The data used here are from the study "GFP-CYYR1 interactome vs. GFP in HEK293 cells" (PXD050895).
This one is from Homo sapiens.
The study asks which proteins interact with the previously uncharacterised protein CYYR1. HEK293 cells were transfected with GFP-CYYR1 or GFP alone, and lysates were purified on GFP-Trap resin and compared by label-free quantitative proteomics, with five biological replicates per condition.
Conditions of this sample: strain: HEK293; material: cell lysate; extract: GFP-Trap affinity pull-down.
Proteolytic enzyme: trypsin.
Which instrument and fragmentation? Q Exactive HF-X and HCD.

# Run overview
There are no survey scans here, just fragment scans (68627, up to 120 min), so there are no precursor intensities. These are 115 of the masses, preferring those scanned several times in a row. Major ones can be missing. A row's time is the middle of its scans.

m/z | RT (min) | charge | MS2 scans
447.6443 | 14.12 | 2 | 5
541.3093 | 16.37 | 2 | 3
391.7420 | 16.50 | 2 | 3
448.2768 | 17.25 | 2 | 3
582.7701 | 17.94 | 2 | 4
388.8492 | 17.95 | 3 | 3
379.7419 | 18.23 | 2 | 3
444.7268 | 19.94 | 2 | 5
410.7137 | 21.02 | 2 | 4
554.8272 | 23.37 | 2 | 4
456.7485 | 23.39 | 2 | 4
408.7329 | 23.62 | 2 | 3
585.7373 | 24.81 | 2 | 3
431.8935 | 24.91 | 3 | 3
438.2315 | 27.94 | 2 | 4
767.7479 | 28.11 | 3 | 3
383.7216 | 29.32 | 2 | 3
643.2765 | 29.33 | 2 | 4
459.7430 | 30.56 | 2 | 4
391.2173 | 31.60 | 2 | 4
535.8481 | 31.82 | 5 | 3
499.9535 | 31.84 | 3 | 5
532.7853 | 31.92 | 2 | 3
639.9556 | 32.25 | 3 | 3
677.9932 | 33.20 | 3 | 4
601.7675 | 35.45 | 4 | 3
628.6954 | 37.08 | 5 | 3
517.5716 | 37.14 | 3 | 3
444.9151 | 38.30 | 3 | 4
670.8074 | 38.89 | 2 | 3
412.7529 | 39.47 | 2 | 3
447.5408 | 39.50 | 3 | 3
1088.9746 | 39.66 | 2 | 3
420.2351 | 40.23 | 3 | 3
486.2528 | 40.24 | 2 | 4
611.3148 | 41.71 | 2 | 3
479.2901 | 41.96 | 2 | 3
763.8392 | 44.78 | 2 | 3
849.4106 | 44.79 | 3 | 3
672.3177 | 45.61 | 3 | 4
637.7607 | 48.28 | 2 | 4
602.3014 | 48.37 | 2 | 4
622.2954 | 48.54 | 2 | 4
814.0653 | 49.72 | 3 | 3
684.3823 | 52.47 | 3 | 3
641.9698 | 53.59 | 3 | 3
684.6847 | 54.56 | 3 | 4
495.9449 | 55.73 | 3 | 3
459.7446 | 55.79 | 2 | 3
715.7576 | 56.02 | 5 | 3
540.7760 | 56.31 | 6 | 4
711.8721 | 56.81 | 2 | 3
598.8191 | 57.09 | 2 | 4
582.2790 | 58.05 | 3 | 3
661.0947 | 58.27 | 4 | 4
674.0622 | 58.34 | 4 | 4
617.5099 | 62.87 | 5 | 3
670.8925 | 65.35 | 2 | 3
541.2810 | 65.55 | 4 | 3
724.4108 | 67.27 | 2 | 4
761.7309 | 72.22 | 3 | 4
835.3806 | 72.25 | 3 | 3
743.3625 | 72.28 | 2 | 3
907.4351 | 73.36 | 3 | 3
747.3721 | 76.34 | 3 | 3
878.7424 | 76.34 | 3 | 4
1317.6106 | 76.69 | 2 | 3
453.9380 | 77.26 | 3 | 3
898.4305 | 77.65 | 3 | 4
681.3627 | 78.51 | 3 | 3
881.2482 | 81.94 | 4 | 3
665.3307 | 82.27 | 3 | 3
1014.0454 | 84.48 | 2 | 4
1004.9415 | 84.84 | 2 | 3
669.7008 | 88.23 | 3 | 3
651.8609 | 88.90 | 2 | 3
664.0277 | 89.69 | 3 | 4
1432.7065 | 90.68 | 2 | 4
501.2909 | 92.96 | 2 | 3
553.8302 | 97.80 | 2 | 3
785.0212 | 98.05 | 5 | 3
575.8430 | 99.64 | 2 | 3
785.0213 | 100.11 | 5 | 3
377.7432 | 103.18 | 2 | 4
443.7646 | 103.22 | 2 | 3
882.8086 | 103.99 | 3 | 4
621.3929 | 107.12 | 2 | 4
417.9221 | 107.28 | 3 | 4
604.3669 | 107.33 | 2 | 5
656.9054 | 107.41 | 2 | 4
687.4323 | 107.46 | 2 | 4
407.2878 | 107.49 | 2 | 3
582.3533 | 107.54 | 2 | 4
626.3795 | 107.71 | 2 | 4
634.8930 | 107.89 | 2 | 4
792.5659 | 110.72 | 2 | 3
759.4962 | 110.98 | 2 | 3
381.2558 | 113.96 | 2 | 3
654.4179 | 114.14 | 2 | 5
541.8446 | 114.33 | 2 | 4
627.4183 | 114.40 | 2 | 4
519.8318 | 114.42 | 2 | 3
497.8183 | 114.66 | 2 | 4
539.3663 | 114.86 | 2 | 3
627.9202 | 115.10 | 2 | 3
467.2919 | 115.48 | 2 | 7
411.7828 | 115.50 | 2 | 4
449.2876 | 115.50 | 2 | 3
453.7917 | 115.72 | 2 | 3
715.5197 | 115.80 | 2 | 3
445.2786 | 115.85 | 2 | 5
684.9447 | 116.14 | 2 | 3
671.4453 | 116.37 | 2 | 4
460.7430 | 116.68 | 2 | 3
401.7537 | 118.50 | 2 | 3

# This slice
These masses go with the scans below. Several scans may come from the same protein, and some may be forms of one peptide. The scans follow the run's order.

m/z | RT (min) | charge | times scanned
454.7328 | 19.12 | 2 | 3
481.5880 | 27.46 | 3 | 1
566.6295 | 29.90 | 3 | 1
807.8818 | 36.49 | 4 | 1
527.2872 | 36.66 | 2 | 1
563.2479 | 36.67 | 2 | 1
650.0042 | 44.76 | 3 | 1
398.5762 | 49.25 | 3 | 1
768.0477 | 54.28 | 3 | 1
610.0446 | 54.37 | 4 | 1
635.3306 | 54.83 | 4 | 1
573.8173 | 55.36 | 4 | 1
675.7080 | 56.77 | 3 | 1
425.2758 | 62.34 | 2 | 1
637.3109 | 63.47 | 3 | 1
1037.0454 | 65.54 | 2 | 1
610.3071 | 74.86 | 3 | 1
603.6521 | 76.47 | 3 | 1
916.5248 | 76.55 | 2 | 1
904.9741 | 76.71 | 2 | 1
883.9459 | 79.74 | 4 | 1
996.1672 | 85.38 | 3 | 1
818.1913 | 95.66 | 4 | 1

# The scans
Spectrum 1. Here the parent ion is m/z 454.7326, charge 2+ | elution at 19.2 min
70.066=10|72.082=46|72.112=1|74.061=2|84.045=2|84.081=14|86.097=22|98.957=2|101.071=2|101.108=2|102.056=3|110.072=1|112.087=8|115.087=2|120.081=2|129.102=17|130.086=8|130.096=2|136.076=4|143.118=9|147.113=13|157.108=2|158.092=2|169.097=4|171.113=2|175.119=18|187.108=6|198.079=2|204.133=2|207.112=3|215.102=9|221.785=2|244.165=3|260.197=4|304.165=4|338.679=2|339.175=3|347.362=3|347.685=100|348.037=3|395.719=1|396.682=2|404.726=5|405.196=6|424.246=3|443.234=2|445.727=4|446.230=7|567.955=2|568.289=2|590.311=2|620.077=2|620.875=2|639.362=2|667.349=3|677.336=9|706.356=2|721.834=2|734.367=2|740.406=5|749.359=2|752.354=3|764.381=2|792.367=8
Candidate peptides:
  VDSFRER (prob. 90%)
Fragment annotation: 347.685 y5++, 72.082 immonium V, 175.119 y1+, 215.102 b2+, 677.336 y5-NH3+, 792.367 y6-NH3+, 112.087 immonium R-NH3, 187.108 a2+, 405.196 y6++, 445.727 precursor-H2O++, 304.165 y2+, 339.175 y5-NH3++, 102.056 immonium E, 443.234 y3-NH3+, 158.092 y1-NH3+, 338.679 y5-H2O++, 84.045 immonium E-H2O, 120.081 immonium F, 157.108 y1-H2O+, 396.682 y6-NH3++

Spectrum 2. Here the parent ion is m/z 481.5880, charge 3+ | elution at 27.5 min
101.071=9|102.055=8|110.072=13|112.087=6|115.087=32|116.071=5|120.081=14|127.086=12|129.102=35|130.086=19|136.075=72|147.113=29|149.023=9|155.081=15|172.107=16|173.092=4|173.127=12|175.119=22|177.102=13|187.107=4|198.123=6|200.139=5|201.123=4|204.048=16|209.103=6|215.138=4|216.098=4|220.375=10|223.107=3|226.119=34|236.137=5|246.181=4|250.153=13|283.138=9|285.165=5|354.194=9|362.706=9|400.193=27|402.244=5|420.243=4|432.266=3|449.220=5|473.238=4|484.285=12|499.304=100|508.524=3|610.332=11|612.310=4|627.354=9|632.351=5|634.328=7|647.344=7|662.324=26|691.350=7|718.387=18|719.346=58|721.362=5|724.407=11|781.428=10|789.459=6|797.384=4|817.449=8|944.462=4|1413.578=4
Candidate peptides:
  RQDVYGPQPQVR (prob. 99%)
Fragment annotation: 499.304 y4+, 136.075 immonium Y, 719.346 b6+, 226.119 internal PQ, 400.193 b3+, 662.324 b5+, 175.119 y1+, 155.081 internal GP, 250.153 y4++, 127.086 internal GP-CO, 724.407 y6+, 610.332 y5-NH3+, 781.428 y7+, 283.138 internal GPQ, 354.194 y6-NH3++, 101.071 immonium Q, 627.354 y5+, 362.706 y6++, 634.328 a5+, 691.350 a6+, 112.087 immonium R-NH3, 198.123 internal PQ-CO, 402.244 y3+, 285.165 b2+, 944.462 b8+

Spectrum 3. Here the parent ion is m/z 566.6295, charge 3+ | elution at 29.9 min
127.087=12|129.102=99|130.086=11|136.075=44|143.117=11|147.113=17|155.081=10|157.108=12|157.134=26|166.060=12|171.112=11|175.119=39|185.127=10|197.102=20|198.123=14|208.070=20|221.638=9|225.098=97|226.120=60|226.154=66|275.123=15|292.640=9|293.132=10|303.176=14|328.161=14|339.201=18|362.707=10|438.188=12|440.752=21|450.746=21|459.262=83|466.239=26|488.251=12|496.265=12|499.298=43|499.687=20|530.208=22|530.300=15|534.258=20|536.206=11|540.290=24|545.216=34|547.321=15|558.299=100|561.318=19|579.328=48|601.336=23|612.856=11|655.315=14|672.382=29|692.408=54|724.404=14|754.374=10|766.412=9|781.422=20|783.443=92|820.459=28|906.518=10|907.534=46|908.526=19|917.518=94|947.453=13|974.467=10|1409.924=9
Against scan 2, the neutral mass is about 255.12 Da heavier. Shared peaks include that scan's y1+, y4+, y6+, y6++ and y7+. Moved by the same mass: scan 2's b2+ to 540.290 (b5+ here), b3+ to 655.315 (b6+ here), b6+ to 974.467 (b9+ here).
Candidate peptides:
  APSRQDVYGPQPQVR (prob. 90%)
Fragment annotation: 136.075 immonium Y, 499.298 y4+, 175.119 y1+, 540.290 b5+, 781.422 y7+, 328.161 b6++, 655.315 b6+, 724.404 y6+, 157.108 y1-H2O+, 362.707 y6++, 974.467 b9+, 754.374 b7+
Probable co-eluting peptide: RQVSSPKPQIIYGAR, 3+, precursor 567.33. Ions: 303.176 y3+, 466.239 y4+, 558.299 b5+, 579.328 y5+, 692.408 y6+, 783.443 b7+, 917.518 y8+

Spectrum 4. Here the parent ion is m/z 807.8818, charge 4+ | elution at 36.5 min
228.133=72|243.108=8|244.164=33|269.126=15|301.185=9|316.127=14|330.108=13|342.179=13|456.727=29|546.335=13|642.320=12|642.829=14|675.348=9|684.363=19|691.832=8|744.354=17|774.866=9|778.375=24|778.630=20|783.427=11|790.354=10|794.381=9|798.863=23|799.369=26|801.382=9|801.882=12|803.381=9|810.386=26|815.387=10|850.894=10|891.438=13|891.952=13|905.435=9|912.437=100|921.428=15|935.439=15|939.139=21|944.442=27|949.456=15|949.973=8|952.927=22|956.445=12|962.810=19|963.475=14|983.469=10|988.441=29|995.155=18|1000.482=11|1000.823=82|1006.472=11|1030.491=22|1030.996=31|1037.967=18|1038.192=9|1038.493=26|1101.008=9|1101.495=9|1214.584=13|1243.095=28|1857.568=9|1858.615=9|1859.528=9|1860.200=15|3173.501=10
Candidate peptides:
  QQHQQQLAEDAKDVPGGGPSSSAPAGAEADGPK (prob. 90%)
Fragment annotation: 912.437 y10+, 244.164 y2+, 456.727 y10++, 1243.095 b25++, 944.442 b18++, 810.386 b14++, 744.354 y8+, 935.439 b18-H2O++, 891.438 b7+, 801.882 b14-NH3++, 983.469 y11+, 815.387 y9+, 803.381 precursor-H2O++++, 801.382 b14-H2O++, 301.185 y3+

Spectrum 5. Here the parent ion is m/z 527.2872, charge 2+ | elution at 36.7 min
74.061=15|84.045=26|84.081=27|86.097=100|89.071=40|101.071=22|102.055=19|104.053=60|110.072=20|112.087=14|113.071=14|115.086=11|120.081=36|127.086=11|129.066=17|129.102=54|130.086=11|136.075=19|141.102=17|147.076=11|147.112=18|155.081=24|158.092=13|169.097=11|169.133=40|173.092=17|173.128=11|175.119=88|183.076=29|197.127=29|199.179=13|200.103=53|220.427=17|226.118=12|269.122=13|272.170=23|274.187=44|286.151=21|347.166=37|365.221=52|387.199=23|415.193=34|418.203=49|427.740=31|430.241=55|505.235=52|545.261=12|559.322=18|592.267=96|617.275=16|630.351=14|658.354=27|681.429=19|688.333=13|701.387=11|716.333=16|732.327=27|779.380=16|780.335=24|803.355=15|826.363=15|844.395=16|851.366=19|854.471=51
Candidate peptides:
  AQPVLDPTGR (prob. 99%)
Fragment annotation: 86.097 immonium L/I, 175.119 y1+, 430.241 y4+, 200.103 b2+, 854.471 y8+, 427.740 y8++, 183.076 b2-NH3+, 658.354 y6+, 84.045 immonium Q-NH3, 101.071 immonium Q, 74.061 immonium T, 112.087 immonium R-NH3, 158.092 y1-NH3+

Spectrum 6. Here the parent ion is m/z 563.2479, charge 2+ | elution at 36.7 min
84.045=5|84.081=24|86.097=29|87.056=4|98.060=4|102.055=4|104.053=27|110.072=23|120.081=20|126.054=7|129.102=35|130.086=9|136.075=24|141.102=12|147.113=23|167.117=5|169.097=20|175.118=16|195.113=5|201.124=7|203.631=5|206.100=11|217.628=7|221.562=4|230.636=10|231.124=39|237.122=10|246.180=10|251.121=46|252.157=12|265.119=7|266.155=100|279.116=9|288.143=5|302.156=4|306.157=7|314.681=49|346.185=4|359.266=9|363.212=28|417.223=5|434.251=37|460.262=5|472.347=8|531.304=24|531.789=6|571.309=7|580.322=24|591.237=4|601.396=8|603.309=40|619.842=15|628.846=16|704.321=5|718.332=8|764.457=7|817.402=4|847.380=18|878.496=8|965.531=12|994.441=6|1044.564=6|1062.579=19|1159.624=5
Candidate peptides:
  MFEDPETTR (prob. 99%)
Fragment annotation: 251.121 a2+, 603.309 y5+, 104.053 immonium M, 120.081 immonium F, 847.380 y7+, 175.118 y1+, 279.116 b2+, 718.332 y6+, 994.441 y8+, 84.045 immonium E-H2O, 102.055 immonium E, 302.156 y5++
Probable co-eluting peptide: KHPAPPPSNYEILVK, 3+, precursor 563.98. Ions: 147.113 y1+, 246.180 y2+, 359.266 y3+, 363.212 b3+, 434.251 b4+, 472.347 y4+, 531.304 b5+, 764.457 y6+, 878.496 y7+, 965.531 y8+, 1062.579 y9+

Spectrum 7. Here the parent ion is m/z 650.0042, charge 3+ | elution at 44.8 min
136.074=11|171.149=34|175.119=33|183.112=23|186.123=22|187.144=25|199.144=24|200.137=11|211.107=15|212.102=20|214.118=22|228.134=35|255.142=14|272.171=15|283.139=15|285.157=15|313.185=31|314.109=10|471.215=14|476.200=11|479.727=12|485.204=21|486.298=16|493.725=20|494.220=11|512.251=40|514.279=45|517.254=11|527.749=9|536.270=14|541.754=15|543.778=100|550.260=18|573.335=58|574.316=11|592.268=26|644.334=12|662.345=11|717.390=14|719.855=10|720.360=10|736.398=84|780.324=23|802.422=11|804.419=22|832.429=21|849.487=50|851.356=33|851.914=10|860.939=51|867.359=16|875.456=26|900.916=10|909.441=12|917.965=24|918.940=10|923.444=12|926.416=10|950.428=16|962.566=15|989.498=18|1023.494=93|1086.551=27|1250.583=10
Candidate peptides:
  LNGPQDHSHLLYSTIPR (prob. 99%)
Fragment annotation: 736.398 y6+, 573.335 y5+, 860.939 y15++, 849.487 y7+, 228.134 b2+, 175.119 y1+, 917.965 y16++, 832.429 y14++, 493.725 b9++, 486.298 y4+, 285.157 b3+, 272.171 y2+, 283.139 internal GPQ, 962.566 y8+, 541.754 b10-NH3++, 211.107 b2-NH3+, 255.142 y2-NH3+, 909.441 y16-NH3++, 644.334 precursor-NH3+++, 200.137 a2+, 136.074 immonium Y
Probable co-eluting peptide: TLPNASTVDNIR, 2+, precursor 650.85. Ions: 717.390 y6+, 804.419 y7+, 875.456 y8+, 989.498 y9+, 1086.551 y10+

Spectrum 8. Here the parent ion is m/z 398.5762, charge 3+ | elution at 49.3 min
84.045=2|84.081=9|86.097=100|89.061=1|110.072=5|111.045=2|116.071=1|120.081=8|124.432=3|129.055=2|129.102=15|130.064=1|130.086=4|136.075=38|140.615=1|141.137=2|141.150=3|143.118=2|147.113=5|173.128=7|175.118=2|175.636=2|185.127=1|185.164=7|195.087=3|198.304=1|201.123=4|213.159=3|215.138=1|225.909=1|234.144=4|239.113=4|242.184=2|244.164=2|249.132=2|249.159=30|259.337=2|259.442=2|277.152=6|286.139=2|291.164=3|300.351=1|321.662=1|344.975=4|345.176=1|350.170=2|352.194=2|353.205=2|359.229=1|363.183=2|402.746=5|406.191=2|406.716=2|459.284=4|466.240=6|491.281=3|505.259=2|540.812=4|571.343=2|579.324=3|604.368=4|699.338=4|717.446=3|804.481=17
Candidate peptides:
  IYISLLKESK (prob. 99%)
Fragment annotation: 86.097 immonium L/I, 136.075 immonium Y, 249.159 a2+, 804.481 y7+, 129.102 y1-H2O+, 84.081 immonium K-NH3, 173.128 internal IS-CO, 277.152 b2+, 147.113 y1+, 402.746 y7++, 604.368 y5+, 234.144 y2+, 201.123 internal IS, 459.284 y8++, 540.812 y9++, 130.086 y1-NH3+, 491.281 y4+, 717.446 y6+, 363.183 y3+, 84.045 immonium E-H2O, 242.184 internal LK, 345.176 y3-H2O+, 359.229 y6++

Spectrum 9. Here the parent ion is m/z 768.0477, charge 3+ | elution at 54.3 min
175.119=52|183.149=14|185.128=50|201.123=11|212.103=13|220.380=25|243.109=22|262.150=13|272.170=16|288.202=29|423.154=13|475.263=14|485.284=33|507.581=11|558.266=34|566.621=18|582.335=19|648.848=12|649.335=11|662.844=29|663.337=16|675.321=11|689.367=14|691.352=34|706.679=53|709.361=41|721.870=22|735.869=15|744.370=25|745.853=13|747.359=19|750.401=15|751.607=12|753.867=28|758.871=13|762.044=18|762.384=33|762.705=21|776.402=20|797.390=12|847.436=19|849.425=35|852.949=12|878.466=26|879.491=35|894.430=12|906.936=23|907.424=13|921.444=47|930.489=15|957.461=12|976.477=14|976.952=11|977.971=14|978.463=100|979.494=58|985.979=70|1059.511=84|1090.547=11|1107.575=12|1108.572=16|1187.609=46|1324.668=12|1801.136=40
Candidate peptides:
  ALFGTDGIRNAAHGPDSFASAAR (prob. 99%)
Fragment annotation: 978.463 y10+, 1059.511 y21++, 985.979 y20++, 706.679 y21+++, 175.119 y1+, 185.128 b2+, 921.444 y9+, 1187.609 b12+, 709.361 y7+, 849.425 y17++, 691.352 b14++, 558.266 y11++, 762.384 precursor-NH3+++, 662.844 b13++, 744.370 y22+++, 906.936 y18++, 762.044 precursor-H2O+++, 475.263 y5+, 957.461 y19++, 797.390 b16++, 1324.668 b13+

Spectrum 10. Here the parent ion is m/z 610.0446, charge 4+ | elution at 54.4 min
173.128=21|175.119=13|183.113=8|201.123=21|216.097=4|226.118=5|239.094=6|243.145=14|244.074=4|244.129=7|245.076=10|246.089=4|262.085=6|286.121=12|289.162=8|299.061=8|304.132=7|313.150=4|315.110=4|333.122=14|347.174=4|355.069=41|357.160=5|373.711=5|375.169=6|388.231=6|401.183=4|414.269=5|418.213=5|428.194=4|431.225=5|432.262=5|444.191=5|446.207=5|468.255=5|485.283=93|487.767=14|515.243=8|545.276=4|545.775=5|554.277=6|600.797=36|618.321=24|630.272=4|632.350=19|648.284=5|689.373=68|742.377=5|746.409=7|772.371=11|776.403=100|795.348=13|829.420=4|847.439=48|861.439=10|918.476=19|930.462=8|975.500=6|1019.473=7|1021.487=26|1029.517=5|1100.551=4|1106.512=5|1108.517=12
Candidate peptides:
  KDSETSFVPTNMAVNYVQHNR (prob. 90%)
Fragment annotation: 175.119 y1+, 795.348 b7+, 772.371 y13++, 515.243 y13+++, 289.162 y2+, 930.462 y7+, 244.129 b2+, 554.277 y4+, 648.284 b6+, 226.118 b2-H2O+, 1029.517 y8+, 1100.551 y9+, 313.150 b3-H2O+, 630.272 b6-H2O+

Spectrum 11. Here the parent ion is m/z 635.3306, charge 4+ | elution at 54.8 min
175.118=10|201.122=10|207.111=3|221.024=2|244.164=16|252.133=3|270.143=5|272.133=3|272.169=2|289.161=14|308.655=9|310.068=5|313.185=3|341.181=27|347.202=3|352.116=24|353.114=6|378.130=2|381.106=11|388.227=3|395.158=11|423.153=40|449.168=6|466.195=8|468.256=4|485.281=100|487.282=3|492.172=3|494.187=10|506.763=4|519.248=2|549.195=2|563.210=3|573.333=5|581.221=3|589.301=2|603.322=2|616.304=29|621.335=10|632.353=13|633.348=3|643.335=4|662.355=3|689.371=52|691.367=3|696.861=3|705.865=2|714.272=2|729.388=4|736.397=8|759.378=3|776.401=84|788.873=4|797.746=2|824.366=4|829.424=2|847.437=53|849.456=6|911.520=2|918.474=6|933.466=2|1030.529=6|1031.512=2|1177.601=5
Compared with scan 7, the neutral mass is about 590.30 Da heavier. Shared peaks include that scan's y1+, y2+, y5+ and y6+. Shifted by that mass, divided by the ion's charge: that scan's b9++ to 788.873 (b14++ here).
Candidate peptides:
  FSDLKLNGPQDHSHLLYSTIPR (prob. 90%)
Fragment annotation: 175.118 y1+, 736.397 y6+, 573.333 y5+, 788.873 b14++, 662.355 y11++, 207.111 a2+, 797.746 y21+++, 272.169 y2+
Probable co-eluting peptide: RTYVTPPGTGFLPGDTAR, 3+, precursor 636.00. Ions: 347.202 y3+, 519.248 y5+, 616.304 y6+, 621.335 b5+, 729.388 y7+, 933.466 y9+, 1030.529 b10+

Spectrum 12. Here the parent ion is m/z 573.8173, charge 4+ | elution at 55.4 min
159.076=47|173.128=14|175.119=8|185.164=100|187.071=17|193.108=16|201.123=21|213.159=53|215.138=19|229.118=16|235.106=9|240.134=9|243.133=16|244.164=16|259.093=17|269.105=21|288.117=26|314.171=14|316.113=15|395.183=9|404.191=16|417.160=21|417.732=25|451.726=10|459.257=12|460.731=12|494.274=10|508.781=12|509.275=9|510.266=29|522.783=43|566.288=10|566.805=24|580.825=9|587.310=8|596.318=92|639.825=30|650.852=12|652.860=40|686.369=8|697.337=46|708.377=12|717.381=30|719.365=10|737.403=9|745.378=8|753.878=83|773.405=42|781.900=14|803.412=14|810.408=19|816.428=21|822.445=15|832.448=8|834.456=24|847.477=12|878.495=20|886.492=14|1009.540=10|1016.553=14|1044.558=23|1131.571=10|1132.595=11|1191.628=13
Candidate peptides:
  (pyro)-QRDISHSIVLPAAVSSAHPVPK (prob. 90%)
Fragment annotation: 510.266 b9++, 566.805 b10++, 244.164 y2+, 404.191 b7++, 822.445 y8+, 650.852 b12++, 460.731 b8++, 1132.595 b10+, 451.726 b8-H2O++, 580.825 y12++, 395.183 b7-H2O++, 686.369 b13++
Probable co-eluting peptide: TGEEIFGTIGMRPNAK, 3+, precursor 574.30. Ions: 159.076 b2+, 288.117 b3+, 417.160 b4+, 773.405 y7+, 886.492 y8+, 1044.558 y10+, 1191.628 y11+

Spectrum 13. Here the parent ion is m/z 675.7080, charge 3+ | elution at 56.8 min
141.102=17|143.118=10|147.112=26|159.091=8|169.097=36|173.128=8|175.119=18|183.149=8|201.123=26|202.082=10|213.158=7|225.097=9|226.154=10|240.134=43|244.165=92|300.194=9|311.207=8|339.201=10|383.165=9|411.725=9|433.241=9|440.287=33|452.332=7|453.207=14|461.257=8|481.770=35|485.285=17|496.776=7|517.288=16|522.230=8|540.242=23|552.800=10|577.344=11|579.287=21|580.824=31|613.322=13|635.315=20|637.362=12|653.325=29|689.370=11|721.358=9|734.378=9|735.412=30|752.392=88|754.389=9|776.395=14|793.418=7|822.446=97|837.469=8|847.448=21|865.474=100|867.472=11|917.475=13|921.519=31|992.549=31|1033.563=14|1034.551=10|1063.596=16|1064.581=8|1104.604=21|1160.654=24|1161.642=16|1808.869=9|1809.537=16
Against scan 12, the neutral mass is about 267.14 Da lighter. Shared peaks include that scan's y2+, y8+ and y12++. Shifted by that mass, divided by the ion's charge: scan 12's b10+ to 865.474 (b8+ here), b10++ to 433.241 (b8++ here), b12++ to 517.288 (b10++ here), b13++ to 552.800 (b11++ here).
Candidate peptides:
  DISHSIVLPAAVSSAHPVPK (prob. 99%)
Fragment annotation: 865.474 b8+, 822.446 y8+, 244.165 y2+, 752.392 b7+, 240.134 internal PAA, 169.097 internal PA, 481.770 b9++, 440.287 y4+, 921.519 y9+, 580.824 y12++, 992.549 y10+, 735.412 y7+, 653.325 b6+, 147.112 y1+, 201.123 a2+, 1160.654 y12+, 540.242 b5+, 1104.604 b11+, 635.315 b6-H2O+, 141.102 internal PA-CO, 517.288 b10++, 1063.596 y11+, 453.207 b4+, 1033.563 b10+, 637.362 y13++, 689.370 b14++, 577.344 y5+, 552.800 b11++, 339.201 internal PAAV, 226.154 y2-H2O+, 225.097 internal SH, 383.165 internal SSAH, 411.725 y8++, 300.194 internal SIV, 734.378 b7-H2O+, 433.241 b8++, 522.230 b5-H2O+, 461.257 y9++, 213.158 internal IV, 793.418 b16++, 496.776 y10++

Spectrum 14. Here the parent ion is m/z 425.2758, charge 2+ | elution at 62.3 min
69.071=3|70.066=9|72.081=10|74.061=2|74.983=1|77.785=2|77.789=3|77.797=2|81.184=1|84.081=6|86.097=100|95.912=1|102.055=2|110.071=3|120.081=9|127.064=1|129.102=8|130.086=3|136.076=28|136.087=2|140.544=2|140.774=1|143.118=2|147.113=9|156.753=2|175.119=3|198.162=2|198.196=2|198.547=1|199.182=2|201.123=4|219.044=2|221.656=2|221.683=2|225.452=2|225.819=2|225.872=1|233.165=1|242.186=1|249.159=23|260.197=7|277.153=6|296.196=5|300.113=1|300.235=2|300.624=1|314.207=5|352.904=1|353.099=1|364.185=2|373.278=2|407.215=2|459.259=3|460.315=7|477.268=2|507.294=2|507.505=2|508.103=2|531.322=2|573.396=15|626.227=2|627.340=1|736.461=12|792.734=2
Compared with scan 8, the neutral mass is about 344.17 Da lighter. The peaks in common include that scan's b2+ and y1+. Shifted by that mass: that scan's y5+ to 260.197 (y2+ here), y6+ to 373.278 (y3+ here), y7+ to 460.315 (y4+ here).
Candidate peptides:
  IYISLLK (prob. 99%)
Fragment annotation: 86.097 immonium L/I, 136.076 immonium Y, 249.159 a2+, 573.396 y5+, 736.461 y6+, 147.113 y1+, 129.102 y1-H2O+, 260.197 y2+, 460.315 y4+, 277.153 b2+, 84.081 immonium K-NH3, 296.196 internal ISL-H2O, 314.207 internal ISL, 201.123 internal IS, 130.086 y1-NH3+, 459.259 b4-H2O+, 373.278 y3+, 364.185 internal YIS, 477.268 b4+, 221.656 y4-H2O++, 242.186 y2-H2O+

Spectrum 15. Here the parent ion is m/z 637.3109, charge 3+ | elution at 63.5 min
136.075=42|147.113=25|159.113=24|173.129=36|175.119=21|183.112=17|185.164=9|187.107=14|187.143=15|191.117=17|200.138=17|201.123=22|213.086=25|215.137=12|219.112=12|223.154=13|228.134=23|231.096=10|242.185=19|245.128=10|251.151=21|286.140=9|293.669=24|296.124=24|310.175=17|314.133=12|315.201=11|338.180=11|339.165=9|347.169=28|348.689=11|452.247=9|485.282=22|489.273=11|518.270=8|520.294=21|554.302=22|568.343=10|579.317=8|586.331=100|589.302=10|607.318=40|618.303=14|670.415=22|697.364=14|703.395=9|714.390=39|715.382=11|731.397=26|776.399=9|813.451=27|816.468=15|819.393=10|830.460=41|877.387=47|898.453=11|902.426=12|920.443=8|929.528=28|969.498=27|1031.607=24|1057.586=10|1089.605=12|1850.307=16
Candidate peptides:
  HISPTAPDTLGCYPFYK (prob. 99%)
Fragment annotation: 877.387 y7+, 136.075 immonium Y, 607.318 b6+, 147.113 y1+, 296.124 internal PDT-H2O, 554.302 y4+, 251.151 b2+, 310.175 y2+, 223.154 a2+, 902.426 b9-H2O+, 314.133 internal PDT, 338.180 b3+, 589.302 b6-H2O+, 819.393 b8+, 286.140 internal SPT, 518.270 b5-H2O+, 920.443 b9+

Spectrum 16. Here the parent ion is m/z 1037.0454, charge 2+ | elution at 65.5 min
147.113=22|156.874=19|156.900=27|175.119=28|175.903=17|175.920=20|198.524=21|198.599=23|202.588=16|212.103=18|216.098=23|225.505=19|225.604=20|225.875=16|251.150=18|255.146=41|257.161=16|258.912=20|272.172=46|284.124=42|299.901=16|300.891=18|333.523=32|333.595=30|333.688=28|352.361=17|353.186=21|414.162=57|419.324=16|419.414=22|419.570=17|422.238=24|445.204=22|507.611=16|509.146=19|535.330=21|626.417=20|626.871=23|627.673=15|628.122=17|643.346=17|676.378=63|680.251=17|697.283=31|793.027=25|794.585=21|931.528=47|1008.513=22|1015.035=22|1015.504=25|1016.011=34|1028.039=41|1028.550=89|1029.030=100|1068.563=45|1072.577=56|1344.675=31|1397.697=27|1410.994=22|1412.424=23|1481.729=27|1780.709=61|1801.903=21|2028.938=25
Candidate peptides: unknown

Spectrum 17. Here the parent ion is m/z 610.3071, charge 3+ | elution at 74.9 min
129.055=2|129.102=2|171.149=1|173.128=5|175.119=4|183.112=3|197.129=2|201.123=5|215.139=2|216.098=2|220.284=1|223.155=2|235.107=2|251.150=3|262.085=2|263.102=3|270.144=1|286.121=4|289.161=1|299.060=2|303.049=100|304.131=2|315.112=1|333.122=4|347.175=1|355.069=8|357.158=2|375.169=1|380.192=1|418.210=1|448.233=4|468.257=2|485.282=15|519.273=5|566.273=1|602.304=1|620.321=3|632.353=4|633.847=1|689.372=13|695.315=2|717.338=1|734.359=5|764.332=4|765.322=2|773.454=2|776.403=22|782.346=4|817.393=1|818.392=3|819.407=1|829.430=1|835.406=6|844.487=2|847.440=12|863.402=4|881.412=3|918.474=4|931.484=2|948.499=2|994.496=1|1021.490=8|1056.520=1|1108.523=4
Candidate peptides:
  HIEWESVLTNTAGCLR (prob. 99%)
Fragment annotation: 835.406 y8+, 519.273 y5+, 734.359 y7+, 333.122 internal TAGC, 448.233 y4+, 764.332 b6-H2O+, 175.119 y1+, 782.346 b6+, 863.402 b7-H2O+, 881.412 b7+, 620.321 y6+, 818.392 y8-NH3+, 251.150 b2+, 223.155 a2+, 948.499 y9+, 695.315 b5+, 817.393 y8-H2O+, 418.210 y8++, 994.496 b8+, 380.192 b3+, 717.338 y7-NH3+, 602.304 y6-H2O+, 566.273 b4+

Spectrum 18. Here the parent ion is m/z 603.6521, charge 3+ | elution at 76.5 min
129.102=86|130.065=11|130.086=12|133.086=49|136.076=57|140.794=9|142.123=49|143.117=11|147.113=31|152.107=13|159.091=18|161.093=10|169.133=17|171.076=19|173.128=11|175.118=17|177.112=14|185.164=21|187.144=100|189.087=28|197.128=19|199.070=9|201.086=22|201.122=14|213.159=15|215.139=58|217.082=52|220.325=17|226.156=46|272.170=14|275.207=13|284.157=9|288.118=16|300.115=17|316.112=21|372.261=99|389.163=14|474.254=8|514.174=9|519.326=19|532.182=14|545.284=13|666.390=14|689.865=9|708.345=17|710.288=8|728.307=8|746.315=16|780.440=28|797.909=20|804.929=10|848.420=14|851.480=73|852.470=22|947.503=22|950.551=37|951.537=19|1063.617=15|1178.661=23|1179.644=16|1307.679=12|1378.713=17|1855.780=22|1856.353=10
Candidate peptides:
  ITSEAEDLVANFFPKK (prob. 99%)
Fragment annotation: 187.144 a2+, 372.261 y3+, 129.102 y1-H2O+, 851.480 y7+, 215.139 b2+, 217.082 internal SE, 226.156 internal PK, 950.551 y8+, 147.113 y1+, 780.440 y6+, 189.087 internal TS, 1178.661 y10+, 201.086 internal EA, 316.112 internal AED, 185.164 internal LV-CO, 797.909 y14++, 197.128 b2-H2O+, 171.076 internal TS-H2O, 519.326 y4+, 1378.713 y12+, 746.315 b7+, 288.118 internal SEA, 213.159 internal LV, 1063.617 y9+, 848.420 y15++, 666.390 y5+, 389.163 internal TSEA, 275.207 y2+, 1307.679 y11+, 130.086 y1-NH3+, 161.093 internal TS-CO, 199.070 internal SE-H2O, 689.865 y12++, 284.157 b3-H2O+, 728.307 b7-H2O+

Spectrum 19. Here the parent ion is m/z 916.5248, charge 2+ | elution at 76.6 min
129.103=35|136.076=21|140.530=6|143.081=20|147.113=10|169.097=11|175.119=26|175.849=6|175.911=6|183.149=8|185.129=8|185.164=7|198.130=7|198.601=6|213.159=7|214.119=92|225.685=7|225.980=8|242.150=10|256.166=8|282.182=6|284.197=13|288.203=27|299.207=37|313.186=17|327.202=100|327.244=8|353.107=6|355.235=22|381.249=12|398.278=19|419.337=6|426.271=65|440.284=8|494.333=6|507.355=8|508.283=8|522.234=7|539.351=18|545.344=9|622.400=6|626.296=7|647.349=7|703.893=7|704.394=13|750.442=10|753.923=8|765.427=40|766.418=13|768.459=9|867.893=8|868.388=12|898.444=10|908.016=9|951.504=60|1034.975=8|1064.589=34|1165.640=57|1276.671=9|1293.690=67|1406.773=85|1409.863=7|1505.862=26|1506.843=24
Candidate peptides:
  AAALVLQTIWGYKELR (prob. 99%)
Fragment annotation: 327.202 b4+, 214.119 b3+, 1406.773 y11+, 1293.690 y10+, 426.271 b5+, 951.504 y7+, 1165.640 y9+, 765.427 y6+, 299.207 a4+, 1064.589 y8+, 288.203 y2+, 1505.862 y12+, 175.119 y1+, 355.235 internal AALV, 136.076 immonium Y, 143.081 b2+, 398.278 a5+, 539.351 b6+, 284.197 internal ALV, 242.150 internal LQ, 750.442 b8-H2O+, 908.016 precursor-NH3++, 545.344 y4+, 768.459 b8+, 1276.671 y10-NH3+, 185.129 internal AL, 256.166 internal AAL, 647.349 y10++, 703.893 y11++, 185.164 internal LV-CO, 213.159 internal LV

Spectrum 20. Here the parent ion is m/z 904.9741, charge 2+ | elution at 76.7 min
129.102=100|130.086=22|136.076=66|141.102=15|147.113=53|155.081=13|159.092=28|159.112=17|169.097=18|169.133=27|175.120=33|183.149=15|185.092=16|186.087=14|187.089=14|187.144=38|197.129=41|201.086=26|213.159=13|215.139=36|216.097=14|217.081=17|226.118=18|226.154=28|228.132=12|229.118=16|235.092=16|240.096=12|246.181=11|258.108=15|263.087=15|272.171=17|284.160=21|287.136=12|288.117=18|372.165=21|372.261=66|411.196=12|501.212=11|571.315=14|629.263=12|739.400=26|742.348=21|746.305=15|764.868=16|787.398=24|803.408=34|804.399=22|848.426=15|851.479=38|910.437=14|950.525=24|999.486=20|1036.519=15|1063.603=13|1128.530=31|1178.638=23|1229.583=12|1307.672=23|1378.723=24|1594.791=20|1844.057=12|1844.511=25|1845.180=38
Same neutral mass as scan 18, at another charge and at about the same time. Shared peaks include scan 18's b2+, y1+, y3+, y7+, y10+, y12+ and y15++.
Candidate peptides:
  ITSEAEDLVANFFPKK (prob. 90%)
Fragment annotation: 129.102 y1-H2O+, 372.261 y3+, 147.113 y1+, 197.129 b2-H2O+, 187.144 a2+, 851.479 y7+, 215.139 b2+, 1378.723 y12+, 1178.638 y10+, 130.086 y1-NH3+, 284.160 b3-H2O+, 1594.791 y14+, 288.117 internal SEA, 848.426 y15++
Probable co-eluting peptide: AYHEQLSVAEITNACFEPANQM(ox)VK, 3+, precursor 903.76. Ions: 246.181 y2+, 372.165 b3+, 629.263 b5+, 742.348 b6+, 803.408 y7+, 999.486 b9+, 1128.530 b10+

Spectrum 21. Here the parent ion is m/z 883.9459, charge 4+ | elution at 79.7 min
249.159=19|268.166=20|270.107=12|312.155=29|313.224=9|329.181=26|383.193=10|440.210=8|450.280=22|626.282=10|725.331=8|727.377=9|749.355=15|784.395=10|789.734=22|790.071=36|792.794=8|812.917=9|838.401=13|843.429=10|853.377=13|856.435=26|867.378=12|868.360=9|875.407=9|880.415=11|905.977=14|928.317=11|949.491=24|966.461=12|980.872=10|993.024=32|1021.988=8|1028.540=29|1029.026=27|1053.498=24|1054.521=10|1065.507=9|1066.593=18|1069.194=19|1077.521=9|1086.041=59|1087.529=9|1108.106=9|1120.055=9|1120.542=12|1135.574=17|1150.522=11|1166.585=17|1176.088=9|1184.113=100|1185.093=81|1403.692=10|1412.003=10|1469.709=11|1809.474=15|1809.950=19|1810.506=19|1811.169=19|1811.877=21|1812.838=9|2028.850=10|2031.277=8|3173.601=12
Candidate peptides:
  TVQPVAMGPDGLPVDASSVSNNYIQTLGRDFRK (prob. 90%)
Fragment annotation: 1184.113 y21++, 1086.041 y19++, 790.071 y21+++ isotope, 993.024 y17++, 312.155 b3-NH3+, 1028.540 y18++, 856.435 y14++, 329.181 b3+, 949.491 y16++, 1053.498 b11+, 789.734 y21+++, 450.280 y3+, 268.166 internal PVA, 1135.574 y20++, 1166.585 b12+, 905.977 y15++, 270.107 internal GPD, 383.193 internal PDGL, 1403.692 y26++, 784.395 b8+, 812.917 y13++, 1077.521 y19-NH3++, 727.377 b7+

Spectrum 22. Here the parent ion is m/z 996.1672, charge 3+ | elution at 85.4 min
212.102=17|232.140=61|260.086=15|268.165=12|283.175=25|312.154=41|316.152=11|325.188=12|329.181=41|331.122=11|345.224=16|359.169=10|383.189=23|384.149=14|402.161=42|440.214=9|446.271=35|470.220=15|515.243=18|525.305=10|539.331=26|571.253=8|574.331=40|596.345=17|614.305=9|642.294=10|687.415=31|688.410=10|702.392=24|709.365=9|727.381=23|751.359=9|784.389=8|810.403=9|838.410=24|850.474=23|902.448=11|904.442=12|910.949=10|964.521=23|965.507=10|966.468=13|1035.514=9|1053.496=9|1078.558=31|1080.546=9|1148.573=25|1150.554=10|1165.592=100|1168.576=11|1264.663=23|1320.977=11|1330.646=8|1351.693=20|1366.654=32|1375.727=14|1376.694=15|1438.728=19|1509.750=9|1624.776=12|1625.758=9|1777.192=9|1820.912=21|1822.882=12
Against scan 21, this peptide measures about 546.27 Da lighter. The peaks in common include scan 21's b3+, b7+, b8+ and b11+.
Candidate peptides:
  TVQPVAMGPDGLPVDASSVSNNYIQTLGR (prob. 99%)
Fragment annotation: 1165.592 y10+, 232.140 y2+, 312.154 b3-NH3+, 329.181 b3+, 574.331 y5+, 446.271 y4+, 687.415 y6+, 1078.558 y9+, 1148.573 b12-H2O+, 964.521 y8+, 727.381 b7+, 850.474 y7+, 383.189 internal PDGL, 1264.663 y11+, 1820.912 y17+, 1351.693 y12+, 1438.728 y13+, 596.345 b6+, 345.224 y3+, 470.220 internal PVDAS, 268.165 internal PVA, 1624.776 y15+, 325.188 internal VQP, 902.448 y17-NH3++, 525.305 b5+, 910.949 y17++, 709.365 b7-H2O+, 1053.496 b11+, 1509.750 y14+, 784.389 b8+

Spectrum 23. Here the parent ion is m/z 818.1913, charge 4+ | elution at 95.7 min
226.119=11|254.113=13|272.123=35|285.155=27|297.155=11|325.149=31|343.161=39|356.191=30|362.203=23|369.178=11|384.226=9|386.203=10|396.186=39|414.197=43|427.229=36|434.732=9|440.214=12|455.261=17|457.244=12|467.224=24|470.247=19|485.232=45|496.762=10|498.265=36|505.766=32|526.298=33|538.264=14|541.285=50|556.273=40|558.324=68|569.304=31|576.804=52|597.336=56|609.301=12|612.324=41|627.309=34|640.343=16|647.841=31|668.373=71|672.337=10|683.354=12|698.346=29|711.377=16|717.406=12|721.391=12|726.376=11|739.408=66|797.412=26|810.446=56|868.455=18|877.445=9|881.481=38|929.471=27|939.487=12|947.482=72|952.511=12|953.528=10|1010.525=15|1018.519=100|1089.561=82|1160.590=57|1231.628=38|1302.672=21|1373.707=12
Candidate peptides:
  IIRGPEDQTVLLVTVPDFSATQTACLVNLR (prob. 60%)
Fragment annotation: 505.766 b9++, 1010.525 b9+, 717.406 y6+, 496.762 b9-H2O++
Probable co-eluting peptide: EAAAAAAAAVAAAAAAAAAAEPYPVSGAK, 3+, precursor 818.76. Ions: 272.123 b3+, 343.161 b4+, 362.203 y4+, 414.197 b5+, 485.232 b6+, 556.273 b7+, 558.324 y6+, 627.309 b8+, 698.346 b9+, 721.391 y7+, 797.412 b10+, 868.455 b11+, 939.487 b12+, 947.482 y9+, 1018.519 y10+, 1089.561 y11+, 1160.590 y12+, 1231.628 y13+, 1302.672 y14+, 1373.707 y15+

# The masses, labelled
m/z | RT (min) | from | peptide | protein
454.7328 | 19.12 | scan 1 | VDSFRER | PSME3
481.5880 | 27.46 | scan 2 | RQDVYGPQPQVR | CTNND1
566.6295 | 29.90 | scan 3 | APSRQDVYGPQPQVR | CTNND1
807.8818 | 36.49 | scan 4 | QQHQQQLAEDAKDVPGGGPSSSAPAGAEADGPK | MICALL1
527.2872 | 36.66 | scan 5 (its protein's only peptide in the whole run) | AQPVLDPTGR | RTEL1 (rests on one peptide)
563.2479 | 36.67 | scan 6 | MFEDPETTR | EIF3E
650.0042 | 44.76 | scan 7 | LNGPQDHSHLLYSTIPR | CTNND1
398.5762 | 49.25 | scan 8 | IYISLLKESK | CTNND1
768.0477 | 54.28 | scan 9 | ALFGTDGIRNAAHGPDSFASAAR | NME7
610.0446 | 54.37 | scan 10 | KDSETSFVPTNMAVNYVQHNR | C9orf78
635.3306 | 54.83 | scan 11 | FSDLKLNGPQDHSHLLYSTIPR | CTNND1
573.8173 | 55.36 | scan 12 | (pyro)-QRDISHSIVLPAAVSSAHPVPK | METAP1D
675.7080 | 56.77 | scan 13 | DISHSIVLPAAVSSAHPVPK | METAP1D
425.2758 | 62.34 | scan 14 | IYISLLK | CTNND1
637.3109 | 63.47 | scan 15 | HISPTAPDTLGCYPFYK | POLD2
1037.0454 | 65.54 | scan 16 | unknown | -
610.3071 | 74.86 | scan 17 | HIEWESVLTNTAGCLR | CTNND1
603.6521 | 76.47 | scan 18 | ITSEAEDLVANFFPKK | PSME3
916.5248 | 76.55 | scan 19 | AAALVLQTIWGYKELR | CTNND1
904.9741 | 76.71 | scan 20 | ITSEAEDLVANFFPKK | PSME3
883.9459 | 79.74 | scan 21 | TVQPVAMGPDGLPVDASSVSNNYIQTLGRDFRK | CTNND1
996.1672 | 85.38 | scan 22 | TVQPVAMGPDGLPVDASSVSNNYIQTLGR | CTNND1
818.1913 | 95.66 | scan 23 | IIRGPEDQTVLLVTVPDFSATQTACLVNLR (uncertain) | POLD2, if the peptide is right

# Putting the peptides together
- Scans 1, 18 and 20: 2 peptides of Proteasome activator complex subunit 3 (PSME3, P61289). These scans cover residues 15-37 of its 254 residues.
- Scans 2, 3, 7, 8, 11, 14, 17, 19, 21 and 22: 10 peptides of Catenin delta-1 (CTNND1, O60716). These scans cover residues 80-101, 152-184, 250-264, 520-535, 667-676 and 821-836 of its 968 residues.
- Scans 12 and 13: 2 peptides of Methionine aminopeptidase 1D, mitochondrial (METAP1D, Q6UB28). These scans cover residues 45-66 of its 335 residues.